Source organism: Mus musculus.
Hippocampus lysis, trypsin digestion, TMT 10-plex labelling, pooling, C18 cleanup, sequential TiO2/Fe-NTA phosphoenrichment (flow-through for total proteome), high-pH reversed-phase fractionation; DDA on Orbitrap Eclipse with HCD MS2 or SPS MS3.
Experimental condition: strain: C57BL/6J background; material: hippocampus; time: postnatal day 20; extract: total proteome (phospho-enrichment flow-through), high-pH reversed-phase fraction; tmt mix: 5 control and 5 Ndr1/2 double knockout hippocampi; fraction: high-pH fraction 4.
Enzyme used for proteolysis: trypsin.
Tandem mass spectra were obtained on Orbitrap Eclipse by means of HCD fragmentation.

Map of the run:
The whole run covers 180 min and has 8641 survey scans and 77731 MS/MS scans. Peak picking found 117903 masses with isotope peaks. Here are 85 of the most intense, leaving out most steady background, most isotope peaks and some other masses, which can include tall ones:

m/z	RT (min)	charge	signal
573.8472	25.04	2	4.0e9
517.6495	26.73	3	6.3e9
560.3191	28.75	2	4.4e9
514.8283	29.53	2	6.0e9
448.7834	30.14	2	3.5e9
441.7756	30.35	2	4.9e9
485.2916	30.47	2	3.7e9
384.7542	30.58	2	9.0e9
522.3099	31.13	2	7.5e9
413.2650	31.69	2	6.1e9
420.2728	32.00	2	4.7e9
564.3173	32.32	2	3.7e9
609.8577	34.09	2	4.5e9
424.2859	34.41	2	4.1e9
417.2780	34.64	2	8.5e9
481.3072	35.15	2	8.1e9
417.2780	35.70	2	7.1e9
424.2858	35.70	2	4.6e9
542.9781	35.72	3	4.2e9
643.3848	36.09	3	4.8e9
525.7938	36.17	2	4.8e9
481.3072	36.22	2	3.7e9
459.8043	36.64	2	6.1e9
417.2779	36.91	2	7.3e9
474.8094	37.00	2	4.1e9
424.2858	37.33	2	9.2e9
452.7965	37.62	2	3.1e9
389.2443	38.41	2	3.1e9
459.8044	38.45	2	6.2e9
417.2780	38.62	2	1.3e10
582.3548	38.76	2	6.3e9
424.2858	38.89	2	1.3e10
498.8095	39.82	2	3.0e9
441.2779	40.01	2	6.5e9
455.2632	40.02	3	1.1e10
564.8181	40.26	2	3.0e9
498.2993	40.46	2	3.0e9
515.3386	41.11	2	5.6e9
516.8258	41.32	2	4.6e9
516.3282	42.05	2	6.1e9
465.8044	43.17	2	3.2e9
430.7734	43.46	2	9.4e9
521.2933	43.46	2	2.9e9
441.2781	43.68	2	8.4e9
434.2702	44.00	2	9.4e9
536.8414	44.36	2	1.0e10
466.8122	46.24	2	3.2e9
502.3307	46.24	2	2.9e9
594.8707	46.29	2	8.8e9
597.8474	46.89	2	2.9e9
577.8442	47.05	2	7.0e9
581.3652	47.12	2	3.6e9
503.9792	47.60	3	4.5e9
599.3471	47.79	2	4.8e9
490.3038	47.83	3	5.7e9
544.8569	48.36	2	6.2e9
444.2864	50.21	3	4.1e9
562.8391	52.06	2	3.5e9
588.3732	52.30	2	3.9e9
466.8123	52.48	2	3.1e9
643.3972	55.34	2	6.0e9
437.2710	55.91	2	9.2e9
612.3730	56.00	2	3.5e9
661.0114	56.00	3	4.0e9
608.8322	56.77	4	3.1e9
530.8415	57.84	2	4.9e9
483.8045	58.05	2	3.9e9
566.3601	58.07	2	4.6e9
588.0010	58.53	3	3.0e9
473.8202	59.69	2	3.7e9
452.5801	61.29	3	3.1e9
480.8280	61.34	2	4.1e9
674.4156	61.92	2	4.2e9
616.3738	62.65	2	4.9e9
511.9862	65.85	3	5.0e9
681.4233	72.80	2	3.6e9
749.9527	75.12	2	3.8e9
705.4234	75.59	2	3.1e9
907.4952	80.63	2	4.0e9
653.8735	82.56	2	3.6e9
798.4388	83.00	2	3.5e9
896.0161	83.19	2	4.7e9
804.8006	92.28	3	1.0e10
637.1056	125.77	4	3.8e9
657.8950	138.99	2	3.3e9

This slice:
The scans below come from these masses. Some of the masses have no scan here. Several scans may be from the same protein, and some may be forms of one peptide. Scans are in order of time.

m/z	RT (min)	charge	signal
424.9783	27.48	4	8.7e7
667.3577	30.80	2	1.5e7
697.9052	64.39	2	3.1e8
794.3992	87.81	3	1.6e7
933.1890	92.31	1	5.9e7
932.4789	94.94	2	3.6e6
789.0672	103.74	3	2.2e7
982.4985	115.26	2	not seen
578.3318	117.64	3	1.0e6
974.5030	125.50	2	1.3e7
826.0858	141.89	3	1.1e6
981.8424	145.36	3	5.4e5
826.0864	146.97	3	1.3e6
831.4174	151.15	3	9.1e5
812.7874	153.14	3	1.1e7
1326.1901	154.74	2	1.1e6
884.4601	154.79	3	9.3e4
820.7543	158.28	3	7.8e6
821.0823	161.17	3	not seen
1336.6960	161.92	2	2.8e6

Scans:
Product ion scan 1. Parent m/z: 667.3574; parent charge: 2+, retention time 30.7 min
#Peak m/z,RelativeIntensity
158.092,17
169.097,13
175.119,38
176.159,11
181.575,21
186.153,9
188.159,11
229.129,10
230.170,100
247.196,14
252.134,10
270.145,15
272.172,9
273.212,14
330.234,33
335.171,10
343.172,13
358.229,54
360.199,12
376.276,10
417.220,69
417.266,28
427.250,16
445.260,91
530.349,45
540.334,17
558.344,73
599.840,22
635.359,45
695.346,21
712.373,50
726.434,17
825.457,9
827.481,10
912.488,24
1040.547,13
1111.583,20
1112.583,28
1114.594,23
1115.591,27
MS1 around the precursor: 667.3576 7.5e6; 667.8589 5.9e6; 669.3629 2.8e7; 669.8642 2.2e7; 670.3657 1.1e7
Ions assigned: 175.119 = y1 +R | 360.199 = y3 +NA | 358.229 = b1 +(+229.16)-Q | 445.260 = b2 +S | 558.344 = b3 +I | 726.434 = b5 +PA | 827.481 = b6 +T | 158.092 = y1-NH3 | 229.129 = y2-NH3 | 343.172 = y3-NH3 | 712.373 = y7-CH4SO | 825.457 = y8-CH4SO | 912.488 = y9-CH4SO | 427.250 = b2-H2O | 540.334 = b3-H2O | 330.234 = a1 | 417.266 = a2 | 530.349 = a3 | 635.359 = parent-CH4SO^2+ | 169.097 = internal PA | 252.134 = internal PAT-H2O | 270.145 = internal PAT | 230.170 = tag ion
Best match: (+229.16)-QSIPATM(+15.99)NAR (99%)
Source protein: Tenascin-R (Tnr, Q8BYI9)

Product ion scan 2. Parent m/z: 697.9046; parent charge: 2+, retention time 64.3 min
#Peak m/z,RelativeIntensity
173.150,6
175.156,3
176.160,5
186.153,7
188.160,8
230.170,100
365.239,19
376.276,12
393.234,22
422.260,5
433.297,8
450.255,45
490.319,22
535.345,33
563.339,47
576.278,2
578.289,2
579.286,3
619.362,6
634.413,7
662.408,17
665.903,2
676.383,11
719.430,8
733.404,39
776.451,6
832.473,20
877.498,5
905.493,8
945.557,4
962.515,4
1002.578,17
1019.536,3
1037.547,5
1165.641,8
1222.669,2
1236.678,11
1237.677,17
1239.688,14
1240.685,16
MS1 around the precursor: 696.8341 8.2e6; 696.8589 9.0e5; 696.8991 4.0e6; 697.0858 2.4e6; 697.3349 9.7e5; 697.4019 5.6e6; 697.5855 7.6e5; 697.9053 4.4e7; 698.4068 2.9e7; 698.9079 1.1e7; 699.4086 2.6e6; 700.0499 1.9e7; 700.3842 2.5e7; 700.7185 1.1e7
Ions assigned: 376.276 = y1 +K(+229.16) | 433.297 = y2 +G | 490.319 = y3 +G | 619.362 = y4 +E | 676.383 = y5 +G | 733.404 = y6 +G | 832.473 = y7 +V | 945.557 = y8 +L | 1002.578 = y9 +G | 393.234 = b1 +(+229.16)-Y | 450.255 = b2 +G | 563.339 = b3 +L | 662.408 = b4 +V | 719.430 = b5 +G | 776.451 = b6 +G | 905.493 = b7 +E | 962.515 = b8 +G | 1019.536 = b9 +G | 365.239 = a1 | 422.260 = a2 | 535.345 = a3 | 634.413 = a4 | 877.498 = a7 | 230.170 = tag ion
Best match: (+229.16)-YGLVGGEGGK(+229.16) (99%)
Source protein: Tenascin-R (Tnr, Q8BYI9)

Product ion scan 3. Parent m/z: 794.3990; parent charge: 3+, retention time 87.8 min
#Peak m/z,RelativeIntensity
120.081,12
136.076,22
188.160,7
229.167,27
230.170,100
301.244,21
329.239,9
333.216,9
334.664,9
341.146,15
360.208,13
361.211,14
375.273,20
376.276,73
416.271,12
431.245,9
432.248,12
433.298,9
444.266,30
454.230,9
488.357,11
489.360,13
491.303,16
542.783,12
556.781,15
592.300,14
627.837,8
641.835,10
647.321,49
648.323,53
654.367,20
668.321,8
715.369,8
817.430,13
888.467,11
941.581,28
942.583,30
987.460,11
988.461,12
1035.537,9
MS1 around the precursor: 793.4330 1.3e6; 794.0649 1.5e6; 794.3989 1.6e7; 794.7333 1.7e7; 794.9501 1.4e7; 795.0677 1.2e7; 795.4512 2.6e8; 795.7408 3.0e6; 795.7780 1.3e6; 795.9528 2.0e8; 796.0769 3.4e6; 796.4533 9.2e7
Ions assigned: 376.276 = y1 +K(+229.16) | 491.303 = y2 +D | 654.367 = y3 +Y | 817.430 = y4 +Y | 888.467 = y5 +A | 1035.537 = y6 +F | 329.239 = b1 +(+229.16)-V | 444.266 = b2 +D | 301.244 = a1 | 416.271 = a2 | 120.081 = imm F | 136.076 = imm Y | 230.170 = tag ion
Best match: (+229.16)-VDM(+15.99)RDGQEAVFAYYDK(+229.16) (99%)
Source protein: Tenascin-R (Tnr, Q8BYI9)

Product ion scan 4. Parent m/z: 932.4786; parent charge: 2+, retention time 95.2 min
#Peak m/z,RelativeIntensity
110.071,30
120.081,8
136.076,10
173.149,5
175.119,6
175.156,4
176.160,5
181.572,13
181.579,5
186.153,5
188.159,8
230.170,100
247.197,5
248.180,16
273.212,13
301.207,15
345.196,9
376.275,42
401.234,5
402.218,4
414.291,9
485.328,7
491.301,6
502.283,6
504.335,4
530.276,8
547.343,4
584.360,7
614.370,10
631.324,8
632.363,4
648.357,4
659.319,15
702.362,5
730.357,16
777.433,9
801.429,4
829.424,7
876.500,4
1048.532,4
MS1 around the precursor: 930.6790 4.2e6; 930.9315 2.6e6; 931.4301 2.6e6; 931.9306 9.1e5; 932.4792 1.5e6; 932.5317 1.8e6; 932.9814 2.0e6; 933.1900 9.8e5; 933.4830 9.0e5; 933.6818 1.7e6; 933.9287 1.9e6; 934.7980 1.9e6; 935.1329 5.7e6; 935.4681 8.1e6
Ions assigned: 376.275 = y1 +K(+229.16) | 491.301 = y2 +D | 345.196 = b1 +(+229.16)-D | 402.218 = b2 +G | 530.276 = b3 +Q | 659.319 = b4 +E | 730.357 = b5 +A | 829.424 = b6 +V | 502.283 = a3 | 631.324 = a4 | 702.362 = a5 | 801.429 = a6 | 120.081 = imm F | 136.076 = imm Y | 230.170 = tag ion
Best match: (+229.16)-DGQEAVFAYYDK(+229.16) (99%)
Source protein: Tenascin-R (Tnr, Q8BYI9)

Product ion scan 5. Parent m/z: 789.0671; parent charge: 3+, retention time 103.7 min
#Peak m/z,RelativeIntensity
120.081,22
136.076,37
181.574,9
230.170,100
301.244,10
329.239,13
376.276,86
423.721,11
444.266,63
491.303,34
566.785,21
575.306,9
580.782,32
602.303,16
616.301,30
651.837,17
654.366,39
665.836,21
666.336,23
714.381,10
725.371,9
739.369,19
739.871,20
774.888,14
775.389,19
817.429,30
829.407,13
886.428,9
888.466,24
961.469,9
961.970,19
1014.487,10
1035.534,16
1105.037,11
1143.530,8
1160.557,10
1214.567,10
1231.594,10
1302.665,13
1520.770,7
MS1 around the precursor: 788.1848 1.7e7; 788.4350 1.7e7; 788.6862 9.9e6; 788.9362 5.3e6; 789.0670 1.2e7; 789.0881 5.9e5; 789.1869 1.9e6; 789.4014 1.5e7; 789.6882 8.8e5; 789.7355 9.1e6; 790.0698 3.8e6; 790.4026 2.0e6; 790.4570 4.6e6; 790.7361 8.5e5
Relative to scan 3, the neutral mass is about 16.00 Da lighter. The peaks in common include that scan's b1, b2, y1, y2, y3, y4, y5 and y6.
Ions assigned: 376.276 = y1 +K(+229.16) | 491.303 = y2 +D | 654.366 = y3 +Y | 817.429 = y4 +Y | 888.466 = y5 +A | 1035.534 = y6 +F | 961.469 = y14^2+ | 329.239 = b1 +(+229.16)-V | 444.266 = b2 +D | 575.306 = b3 +M | 423.721 = b5^2+ +RD | 1160.557 = b8 +GQE | 580.782 = b8^2+ | 1231.594 = b9 +A | 616.301 = b9^2+ | 665.836 = b10^2+ +V | 739.369 = b11^2+ +F | 774.888 = b12^2+ +A | 714.381 = b4-NH3 | 829.407 = b5-NH3 | 886.428 = b6-NH3 | 1014.487 = b7-NH3 | 1143.530 = b8-NH3 | 1214.567 = b9-NH3 | 301.244 = a1 | 120.081 = imm F | 136.076 = imm Y | 230.170 = tag ion | 666.336 = b10^2+ M+1 | 739.871 = b11^2+ M+1 | 775.389 = b12^2+ M+1 | 961.970 = y14^2+ M+1
Best match: (+229.16)-VDMRDGQEAVFAYYDK(+229.16) (99%)
Source protein: Tenascin-R (Tnr, Q8BYI9)

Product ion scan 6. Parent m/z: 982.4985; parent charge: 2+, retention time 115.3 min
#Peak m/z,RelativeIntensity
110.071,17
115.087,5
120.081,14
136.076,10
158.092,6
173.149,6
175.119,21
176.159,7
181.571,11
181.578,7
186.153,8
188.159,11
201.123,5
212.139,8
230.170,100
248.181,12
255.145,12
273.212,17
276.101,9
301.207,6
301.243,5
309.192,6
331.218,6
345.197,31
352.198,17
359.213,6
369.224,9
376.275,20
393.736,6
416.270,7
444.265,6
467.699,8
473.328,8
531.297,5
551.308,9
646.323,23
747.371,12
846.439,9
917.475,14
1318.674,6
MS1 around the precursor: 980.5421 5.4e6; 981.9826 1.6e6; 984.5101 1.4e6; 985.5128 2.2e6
Ions assigned: 175.119 = y1 +R | 369.224 = y3 +PP | 1318.674 = y11 | 345.197 = b1 +(+229.16)-D | 444.265 = b2 +V | 531.297 = b3 +S | 646.323 = b4 +D | 747.371 = b5 +T | 846.439 = b6 +V | 917.475 = b7 +A | 158.092 = y1-NH3 | 255.145 = y2-NH3 | 352.198 = y3-NH3 | 416.270 = a2 | 120.081 = imm F | 230.170 = tag ion
Best match: (+229.16)-DVSDTVAFVEW(+15.99)TPPR (70%)
Source protein: Tenascin-R (Tnr, Q8BYI9), if the peptide is right

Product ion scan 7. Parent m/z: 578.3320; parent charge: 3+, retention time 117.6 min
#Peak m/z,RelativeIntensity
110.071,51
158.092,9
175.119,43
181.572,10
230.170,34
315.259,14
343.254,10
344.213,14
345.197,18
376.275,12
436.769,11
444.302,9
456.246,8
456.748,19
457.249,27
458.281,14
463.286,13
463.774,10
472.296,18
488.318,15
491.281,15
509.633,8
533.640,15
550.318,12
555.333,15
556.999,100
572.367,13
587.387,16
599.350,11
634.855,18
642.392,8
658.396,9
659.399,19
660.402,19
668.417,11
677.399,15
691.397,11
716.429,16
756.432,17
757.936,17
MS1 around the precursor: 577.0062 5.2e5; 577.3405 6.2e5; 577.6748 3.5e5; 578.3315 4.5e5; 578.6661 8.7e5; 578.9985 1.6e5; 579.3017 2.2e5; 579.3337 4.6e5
Ions assigned: 175.119 = y1 +R | 488.318 = y4 +SLL | 587.387 = y5 +V | 716.429 = y6 +E | 436.769 = y7^2+ +R | 343.254 = b1 +(+229.16)-I | 472.296 = b2 +E | 158.092 = y1-NH3 | 555.333 = b3-CH4SO | 668.417 = b4-CH4SO | 315.259 = a1 | 444.302 = a2 | 556.999 = parent-CH4SO^3+ | 230.170 = tag ion
Best match: (+229.16)-IEM(+15.99)LEREVSLLR (99%)
Source protein: Tenascin-R (Tnr, Q8BYI9)

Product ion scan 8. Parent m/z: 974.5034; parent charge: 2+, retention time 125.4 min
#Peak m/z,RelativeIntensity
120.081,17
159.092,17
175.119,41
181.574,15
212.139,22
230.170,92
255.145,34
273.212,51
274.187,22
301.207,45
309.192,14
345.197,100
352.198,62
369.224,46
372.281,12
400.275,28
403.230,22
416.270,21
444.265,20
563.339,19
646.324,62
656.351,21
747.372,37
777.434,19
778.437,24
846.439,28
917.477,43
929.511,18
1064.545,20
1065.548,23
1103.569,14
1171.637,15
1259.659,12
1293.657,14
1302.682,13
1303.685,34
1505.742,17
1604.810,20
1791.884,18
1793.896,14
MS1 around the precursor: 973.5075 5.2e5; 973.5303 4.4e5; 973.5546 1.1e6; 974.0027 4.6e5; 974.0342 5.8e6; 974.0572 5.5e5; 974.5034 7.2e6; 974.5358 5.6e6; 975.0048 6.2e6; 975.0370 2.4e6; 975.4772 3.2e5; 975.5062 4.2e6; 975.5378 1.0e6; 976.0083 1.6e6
Ions assigned: 175.119 = y1 +R | 369.224 = y3 +PP | 656.351 = y5 +WT | 1302.682 = y11 | 345.197 = b1 +(+229.16)-D | 444.265 = b2 +V | 646.324 = b4 +SD | 747.372 = b5 +T | 846.439 = b6 +V | 917.477 = b7 +A | 1064.545 = b8 +F | 255.145 = y2-NH3 | 352.198 = y3-NH3 | 416.270 = a2 | 120.081 = imm F | 159.092 = imm W | 230.170 = tag ion | 1065.548 = b8 M+1
Best match: (+229.16)-DVSDTVAFVEWTPPR (99%)
Source protein: Tenascin-R (Tnr, Q8BYI9)

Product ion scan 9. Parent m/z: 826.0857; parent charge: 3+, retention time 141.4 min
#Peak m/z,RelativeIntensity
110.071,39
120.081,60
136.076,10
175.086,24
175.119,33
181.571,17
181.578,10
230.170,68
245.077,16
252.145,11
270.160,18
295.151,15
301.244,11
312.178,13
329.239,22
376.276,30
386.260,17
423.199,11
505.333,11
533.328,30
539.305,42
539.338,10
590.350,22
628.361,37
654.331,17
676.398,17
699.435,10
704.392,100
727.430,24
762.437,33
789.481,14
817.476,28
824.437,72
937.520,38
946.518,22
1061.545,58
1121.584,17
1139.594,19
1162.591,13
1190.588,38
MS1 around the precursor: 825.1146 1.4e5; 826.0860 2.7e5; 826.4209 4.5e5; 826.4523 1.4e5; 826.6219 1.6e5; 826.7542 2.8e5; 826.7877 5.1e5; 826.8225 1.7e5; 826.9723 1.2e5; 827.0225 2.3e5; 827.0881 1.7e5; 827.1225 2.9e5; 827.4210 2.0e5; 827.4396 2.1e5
Ions assigned: 175.119 = y1 +R | 312.178 = y2 +H | 539.305 = y4 +NI | 654.331 = y5 +D | 824.437 = y7 +GL | 937.520 = y8 +L | 1139.594 = y9 +W(+15.99) | 329.239 = b1 +(+229.16)-V | 386.260 = b2 +G | 533.328 = b3 +F | 590.350 = b4 +G | 704.392 = b5 +N | 817.476 = b6 +L | 946.518 = b7 +E | 1061.545 = b8 +D | 1190.588 = b9 +E | 295.151 = y2-NH3 | 1121.584 = y9-H2O | 301.244 = a1 | 505.333 = a3 | 676.398 = a5 | 789.481 = a6 | 1162.591 = a9 | 245.077 = internal ED | 110.071 = imm H | 120.081 = imm F | 230.170 = tag ion
Best match: (+229.16)-VGFGNLEDEFW(+15.99)LGLDNIHR (90%)
Source protein: Tenascin-R (Tnr, Q8BYI9)

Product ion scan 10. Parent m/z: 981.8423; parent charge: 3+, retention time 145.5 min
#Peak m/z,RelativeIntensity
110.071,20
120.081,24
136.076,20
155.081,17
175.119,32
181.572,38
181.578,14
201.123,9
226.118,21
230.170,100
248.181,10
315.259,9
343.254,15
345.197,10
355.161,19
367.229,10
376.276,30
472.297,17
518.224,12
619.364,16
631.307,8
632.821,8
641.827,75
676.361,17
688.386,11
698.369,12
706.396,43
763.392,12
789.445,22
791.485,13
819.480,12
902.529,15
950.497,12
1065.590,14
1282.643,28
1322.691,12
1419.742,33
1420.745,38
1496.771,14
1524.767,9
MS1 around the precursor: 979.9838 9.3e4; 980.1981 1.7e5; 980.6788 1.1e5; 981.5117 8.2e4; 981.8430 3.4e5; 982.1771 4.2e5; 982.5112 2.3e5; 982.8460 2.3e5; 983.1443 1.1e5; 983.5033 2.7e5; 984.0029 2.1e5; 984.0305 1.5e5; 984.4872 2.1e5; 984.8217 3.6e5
Ions assigned: 175.119 = y1 +R | 676.361 = y6 | 789.445 = y7 +I | 902.529 = y8 +I | 1065.590 = y9 +Y | 1322.691 = y12 +GAE | 1419.742 = y13 +P | 345.197 = b1 +(+229.16)-D | 1282.643 = b9 | 641.827 = b9^2+ | 698.369 = b10^2+ +L | 1524.767 = b11 +E | 632.821 = b9-H2O^2+ | 1496.771 = a11 | 226.118 = internal PGA | 355.161 = internal EPGA | 518.224 = internal PGAEY | 631.307 = internal PGAEYI | 136.076 = imm Y | 230.170 = tag ion | 1420.745 = y13 M+1
Best match: (+229.16)-DRTSYTLTDLEPGAEYIISITAER (90%)
Source protein: Tenascin-R (Tnr, Q8BYI9)

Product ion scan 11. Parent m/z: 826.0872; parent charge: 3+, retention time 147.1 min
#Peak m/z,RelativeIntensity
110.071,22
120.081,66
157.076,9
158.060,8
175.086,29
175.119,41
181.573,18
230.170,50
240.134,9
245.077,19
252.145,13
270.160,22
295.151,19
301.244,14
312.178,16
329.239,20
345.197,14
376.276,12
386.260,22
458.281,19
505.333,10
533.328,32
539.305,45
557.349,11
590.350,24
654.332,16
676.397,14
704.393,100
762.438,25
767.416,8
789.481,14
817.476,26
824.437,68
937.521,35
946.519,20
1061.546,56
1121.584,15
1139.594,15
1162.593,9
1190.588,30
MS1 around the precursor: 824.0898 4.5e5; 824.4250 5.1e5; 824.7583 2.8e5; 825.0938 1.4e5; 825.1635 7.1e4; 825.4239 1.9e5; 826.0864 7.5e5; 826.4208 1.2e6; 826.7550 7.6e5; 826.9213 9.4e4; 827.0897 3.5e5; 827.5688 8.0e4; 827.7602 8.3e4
Same precursor as scan 9, but 6 min later. Shared peaks include scan 9's b9, y1, y2, y4, y5, y7, y8 and y9.
Ions assigned: 175.119 = y1 +R | 312.178 = y2 +H | 539.305 = y4 +NI | 654.332 = y5 +D | 767.416 = y6 +L | 824.437 = y7 +G | 937.521 = y8 +L | 1139.594 = y9 +W(+15.99) | 329.239 = b1 +(+229.16)-V | 386.260 = b2 +G | 533.328 = b3 +F | 590.350 = b4 +G | 704.393 = b5 +N | 817.476 = b6 +L | 946.519 = b7 +E | 1061.546 = b8 +D | 1190.588 = b9 +E | 295.151 = y2-NH3 | 1121.584 = y9-H2O | 301.244 = a1 | 505.333 = a3 | 676.397 = a5 | 789.481 = a6 | 1162.593 = a9 | 245.077 = internal ED | 110.071 = imm H | 120.081 = imm F | 230.170 = tag ion
Best match: (+229.16)-VGFGNLEDEFW(+15.99)LGLDNIHR (90%)
Source protein: Tenascin-R (Tnr, Q8BYI9)

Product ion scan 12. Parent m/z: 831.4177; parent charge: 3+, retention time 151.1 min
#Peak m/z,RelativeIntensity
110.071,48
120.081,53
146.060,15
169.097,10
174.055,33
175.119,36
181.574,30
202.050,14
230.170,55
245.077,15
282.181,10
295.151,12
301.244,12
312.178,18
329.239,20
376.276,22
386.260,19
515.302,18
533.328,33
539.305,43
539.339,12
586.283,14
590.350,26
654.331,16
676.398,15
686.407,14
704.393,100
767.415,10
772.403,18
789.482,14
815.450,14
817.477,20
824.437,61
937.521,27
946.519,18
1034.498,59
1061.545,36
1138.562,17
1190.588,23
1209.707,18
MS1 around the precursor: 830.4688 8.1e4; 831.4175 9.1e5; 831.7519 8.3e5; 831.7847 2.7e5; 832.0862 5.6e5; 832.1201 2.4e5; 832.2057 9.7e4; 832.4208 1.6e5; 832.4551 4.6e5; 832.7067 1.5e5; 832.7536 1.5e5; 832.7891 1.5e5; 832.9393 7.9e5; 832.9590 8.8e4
Compared with scan 11, this peptide measures about 15.99 Da heavier. Shared peaks include that scan's b9, y1, y2, y4, y5, y6, y7 and y8.
Ions assigned: 175.119 = y1 +R | 312.178 = y2 +H | 539.305 = y4 +NI | 654.331 = y5 +D | 767.415 = y6 +L | 824.437 = y7 +G | 937.521 = y8 +L | 329.239 = b1 +(+229.16)-V | 386.260 = b2 +G | 533.328 = b3 +F | 590.350 = b4 +G | 704.393 = b5 +N | 817.477 = b6 +L | 946.519 = b7 +E | 1061.545 = b8 +D | 1190.588 = b9 +E | 295.151 = y2-NH3 | 1138.562 = y9-NH3 | 301.244 = a1 | 676.398 = a5 | 789.482 = a6 | 245.077 = internal ED | 110.071 = imm H | 120.081 = imm F | 230.170 = tag ion
Best match: (+229.16)-VGFGNLEDEFW(+31.99)LGLDNIHR (90%)
Source protein: Tenascin-R (Tnr, Q8BYI9)

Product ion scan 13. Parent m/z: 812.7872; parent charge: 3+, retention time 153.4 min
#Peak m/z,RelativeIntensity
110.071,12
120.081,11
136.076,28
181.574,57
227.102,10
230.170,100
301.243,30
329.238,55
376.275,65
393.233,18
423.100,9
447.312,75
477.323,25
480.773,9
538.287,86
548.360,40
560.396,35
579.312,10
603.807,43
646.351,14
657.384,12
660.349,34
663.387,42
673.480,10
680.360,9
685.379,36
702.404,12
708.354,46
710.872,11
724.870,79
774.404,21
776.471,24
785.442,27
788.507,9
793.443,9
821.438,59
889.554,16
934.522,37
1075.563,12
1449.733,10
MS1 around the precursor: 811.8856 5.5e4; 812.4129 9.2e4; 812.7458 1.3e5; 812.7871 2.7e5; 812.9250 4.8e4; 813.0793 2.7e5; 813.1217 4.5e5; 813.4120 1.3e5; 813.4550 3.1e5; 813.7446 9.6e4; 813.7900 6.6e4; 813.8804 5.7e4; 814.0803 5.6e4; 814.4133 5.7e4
Ions assigned: 376.275 = y1 +K(+229.16) | 477.323 = y2 +T | 548.360 = y3 +A | 663.387 = y4 +D | 776.471 = y5 +L | 889.554 = y6 +L | 480.773 = b4^2+ | 1075.563 = b5 +D | 538.287 = b5^2+ | 603.807 = b6^2+ +M | 660.349 = b7^2+ +L | 724.870 = b8^2+ +E | 774.404 = b9^2+ +V | 230.170 = tag ion
Best match: (+229.16)-DK(+229.16)EEDMLEVLLDATK(+229.16) (99%)
Source protein: Tenascin-R (Tnr, Q8BYI9)

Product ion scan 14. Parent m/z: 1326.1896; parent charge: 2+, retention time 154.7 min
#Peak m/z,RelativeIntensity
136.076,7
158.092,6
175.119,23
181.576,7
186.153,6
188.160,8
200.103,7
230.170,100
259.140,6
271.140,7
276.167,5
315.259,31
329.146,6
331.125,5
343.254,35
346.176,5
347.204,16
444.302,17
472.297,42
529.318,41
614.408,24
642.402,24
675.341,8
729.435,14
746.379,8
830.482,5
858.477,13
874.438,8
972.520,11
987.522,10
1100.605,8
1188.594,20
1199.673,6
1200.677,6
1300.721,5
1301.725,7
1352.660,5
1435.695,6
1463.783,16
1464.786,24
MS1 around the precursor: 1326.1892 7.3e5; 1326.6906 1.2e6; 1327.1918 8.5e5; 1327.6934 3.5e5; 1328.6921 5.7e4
Ions assigned: 175.119 = y1 +R | 276.167 = y2 +T | 347.204 = y3 +A | 675.341 = y6 +AQE | 746.379 = y7 +A | 874.438 = y8 +Q | 987.522 = y9 +L | 1100.605 = y10 +L | 1199.673 = y11 +V | 1300.721 = y12 +T | 1463.783 = y13 +Y | 343.254 = b1 +(+229.16)-L | 472.297 = b2 +E | 529.318 = b3 +G | 642.402 = b4 +L | 729.435 = b5 +S | 858.477 = b6 +E | 972.520 = b7 +N | 1188.594 = b9 +TD | 158.092 = y1-NH3 | 259.140 = y2-NH3 | 315.259 = a1 | 444.302 = a2 | 614.408 = a4 | 830.482 = a6 | 200.103 = internal QA | 271.140 = internal QAA | 329.146 = internal AQE | 331.125 = internal SEN | 136.076 = imm Y | 230.170 = tag ion | 1200.677 = y11 M+1 | 1301.725 = y12 M+1 | 1464.786 = y13 M+1
Best match: (+229.16)-LEGLSENTDYTVLLQAAQEATR (99%)
Source protein: Tenascin-R (Tnr, Q8BYI9)

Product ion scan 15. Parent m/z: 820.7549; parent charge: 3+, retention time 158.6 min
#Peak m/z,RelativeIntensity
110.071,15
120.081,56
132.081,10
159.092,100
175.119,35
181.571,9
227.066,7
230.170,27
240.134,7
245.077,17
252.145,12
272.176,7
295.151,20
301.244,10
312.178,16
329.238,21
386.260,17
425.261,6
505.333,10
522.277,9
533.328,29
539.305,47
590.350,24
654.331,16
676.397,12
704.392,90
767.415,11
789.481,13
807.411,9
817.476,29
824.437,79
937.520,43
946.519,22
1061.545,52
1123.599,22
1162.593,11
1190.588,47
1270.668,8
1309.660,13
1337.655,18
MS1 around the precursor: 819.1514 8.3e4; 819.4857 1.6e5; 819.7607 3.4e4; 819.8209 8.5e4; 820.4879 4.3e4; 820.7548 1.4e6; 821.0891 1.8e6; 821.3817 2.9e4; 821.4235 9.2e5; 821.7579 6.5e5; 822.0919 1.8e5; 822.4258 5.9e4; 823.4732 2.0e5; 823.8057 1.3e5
Against scan 9, the neutral mass is about 15.99 Da lighter. Recurring here: scan 9's b8, b9, y1, y2, y4, y5, y7 and y8. Shifted by that mass: scan 9's y9 to 1123.599.
Ions assigned: 175.119 = y1 +R | 312.178 = y2 +H | 425.261 = y3 +I | 539.305 = y4 +N | 654.331 = y5 +D | 767.415 = y6 +L | 824.437 = y7 +G | 937.520 = y8 +L | 1123.599 = y9 +W | 1270.668 = y10 +F | 329.238 = b1 +(+229.16)-V | 386.260 = b2 +G | 533.328 = b3 +F | 590.350 = b4 +G | 704.392 = b5 +N | 817.476 = b6 +L | 946.519 = b7 +E | 1061.545 = b8 +D | 1190.588 = b9 +E | 1337.655 = b10 +F | 295.151 = y2-NH3 | 522.277 = y4-NH3 | 807.411 = y7-NH3 | 301.244 = a1 | 505.333 = a3 | 676.397 = a5 | 789.481 = a6 | 1162.593 = a9 | 1309.660 = a10 | 227.066 = internal ED-H2O | 245.077 = internal ED | 110.071 = imm H | 120.081 = imm F | 159.092 = imm W | 230.170 = tag ion
Best match: (+229.16)-VGFGNLEDEFWLGLDNIHR (99%)
Source protein: Tenascin-R (Tnr, Q8BYI9)

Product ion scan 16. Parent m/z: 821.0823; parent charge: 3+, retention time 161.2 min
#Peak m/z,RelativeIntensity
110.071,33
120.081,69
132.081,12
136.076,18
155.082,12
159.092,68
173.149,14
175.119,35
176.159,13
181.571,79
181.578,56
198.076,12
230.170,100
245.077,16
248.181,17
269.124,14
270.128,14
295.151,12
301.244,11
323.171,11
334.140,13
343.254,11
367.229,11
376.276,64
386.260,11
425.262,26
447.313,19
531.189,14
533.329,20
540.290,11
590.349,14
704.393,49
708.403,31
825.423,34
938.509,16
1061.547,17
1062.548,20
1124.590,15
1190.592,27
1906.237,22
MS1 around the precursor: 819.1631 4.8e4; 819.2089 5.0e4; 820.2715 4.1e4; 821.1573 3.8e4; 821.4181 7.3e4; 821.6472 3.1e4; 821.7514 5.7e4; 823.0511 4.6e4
Against scan 15, this peptide measures about 0.98 Da heavier. The peaks in common include scan 15's b2, b3, b4, b5, b8, b9, y1 and y3. Shifted by that mass: that scan's y4 to 540.290, y7 to 825.423, y8 to 938.509, y9 to 1124.590.
Ions assigned: 175.119 = y1 +R | 425.262 = y3 +IH | 540.290 = y4 +N(+0.98) | 825.423 = y7 +GLD | 938.509 = y8 +L | 1124.590 = y9 +W | 386.260 = b2 +(+229.16)-VG | 533.329 = b3 +F | 590.349 = b4 +G | 704.393 = b5 +N | 1061.547 = b8 +LED | 1190.592 = b9 +E | 295.151 = y2-NH3 | 301.244 = a1 | 245.077 = internal ED | 110.071 = imm H | 120.081 = imm F | 159.092 = imm W | 230.170 = tag ion | 1062.548 = b8 M+1
Best match: (+229.16)-VGFGNLEDEFWLGLDN(+0.98)IHR (99%)
Source protein: Tenascin-R (Tnr, Q8BYI9)

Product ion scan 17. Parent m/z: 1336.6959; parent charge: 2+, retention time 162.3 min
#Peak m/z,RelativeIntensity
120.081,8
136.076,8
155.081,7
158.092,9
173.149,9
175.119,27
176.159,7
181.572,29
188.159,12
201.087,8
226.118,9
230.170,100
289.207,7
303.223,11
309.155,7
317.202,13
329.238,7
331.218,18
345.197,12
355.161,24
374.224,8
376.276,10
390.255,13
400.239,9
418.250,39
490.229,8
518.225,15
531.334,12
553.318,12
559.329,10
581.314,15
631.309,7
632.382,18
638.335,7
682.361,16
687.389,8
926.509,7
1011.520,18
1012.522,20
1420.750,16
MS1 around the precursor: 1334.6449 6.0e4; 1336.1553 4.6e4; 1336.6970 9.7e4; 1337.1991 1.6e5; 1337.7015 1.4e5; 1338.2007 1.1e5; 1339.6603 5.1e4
Ions assigned: 175.119 = y1 +R | 331.218 = b1 +(+229.16)-T | 418.250 = b2 +S | 581.314 = b3 +Y | 682.361 = b4 +T | 1011.520 = b7 +LTD | 158.092 = y1-NH3 | 400.239 = b2-H2O | 303.223 = a1 | 390.255 = a2 | 553.318 = a3 | 226.118 = internal PGA | 355.161 = internal EPGA | 518.225 = internal PGAEY | 631.309 = internal PGAEYI | 136.076 = imm Y | 230.170 = tag ion | 1012.522 = b7 M+1
Best match: (+229.16)-TSYTLTDLEPGAEYIISITAER (90%)
Source protein: Tenascin-R (Tnr, Q8BYI9)

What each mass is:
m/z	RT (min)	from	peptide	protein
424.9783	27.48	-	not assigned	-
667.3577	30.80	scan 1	(+229.16)-QSIPATM(+15.99)NAR	Tnr
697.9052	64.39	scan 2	(+229.16)-YGLVGGEGGK(+229.16)	Tnr
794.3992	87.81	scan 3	(+229.16)-VDM(+15.99)RDGQEAVFAYYDK(+229.16)	Tnr
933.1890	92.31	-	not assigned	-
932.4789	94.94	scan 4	(+229.16)-DGQEAVFAYYDK(+229.16)	Tnr
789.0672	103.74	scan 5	(+229.16)-VDMRDGQEAVFAYYDK(+229.16)	Tnr
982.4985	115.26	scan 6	(+229.16)-DVSDTVAFVEW(+15.99)TPPR (uncertain)	Tnr, if the peptide is right
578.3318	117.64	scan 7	(+229.16)-IEM(+15.99)LEREVSLLR	Tnr
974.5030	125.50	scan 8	(+229.16)-DVSDTVAFVEWTPPR	Tnr
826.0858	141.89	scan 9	(+229.16)-VGFGNLEDEFW(+15.99)LGLDNIHR	Tnr
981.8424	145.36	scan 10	(+229.16)-DRTSYTLTDLEPGAEYIISITAER	Tnr
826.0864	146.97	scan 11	(+229.16)-VGFGNLEDEFW(+15.99)LGLDNIHR	Tnr
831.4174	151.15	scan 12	(+229.16)-VGFGNLEDEFW(+31.99)LGLDNIHR	Tnr
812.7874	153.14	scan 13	(+229.16)-DK(+229.16)EEDMLEVLLDATK(+229.16)	Tnr
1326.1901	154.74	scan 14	(+229.16)-LEGLSENTDYTVLLQAAQEATR	Tnr
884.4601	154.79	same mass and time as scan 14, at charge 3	(+229.16)-LEGLSENTDYTVLLQAAQEATR	Tnr
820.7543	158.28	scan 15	(+229.16)-VGFGNLEDEFWLGLDNIHR	Tnr
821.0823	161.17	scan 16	(+229.16)-VGFGNLEDEFWLGLDN(+0.98)IHR	Tnr
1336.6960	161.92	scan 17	(+229.16)-TSYTLTDLEPGAEYIISITAER	Tnr

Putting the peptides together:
- Scans 1, 2, 3, 4, 5, 7, 8, 9, 10, 11, 12, 13, 14, 15, 16 and 17: 11 peptides of Tenascin-R (Tnr, Q8BYI9). These scans cover residues 141-152, 514-528, 538-547, 674-683, 735-758, 812-826, 1096-1117, 1199-1217 and 1228-1243 of its 1358 residues. Scan 6 may belong here too.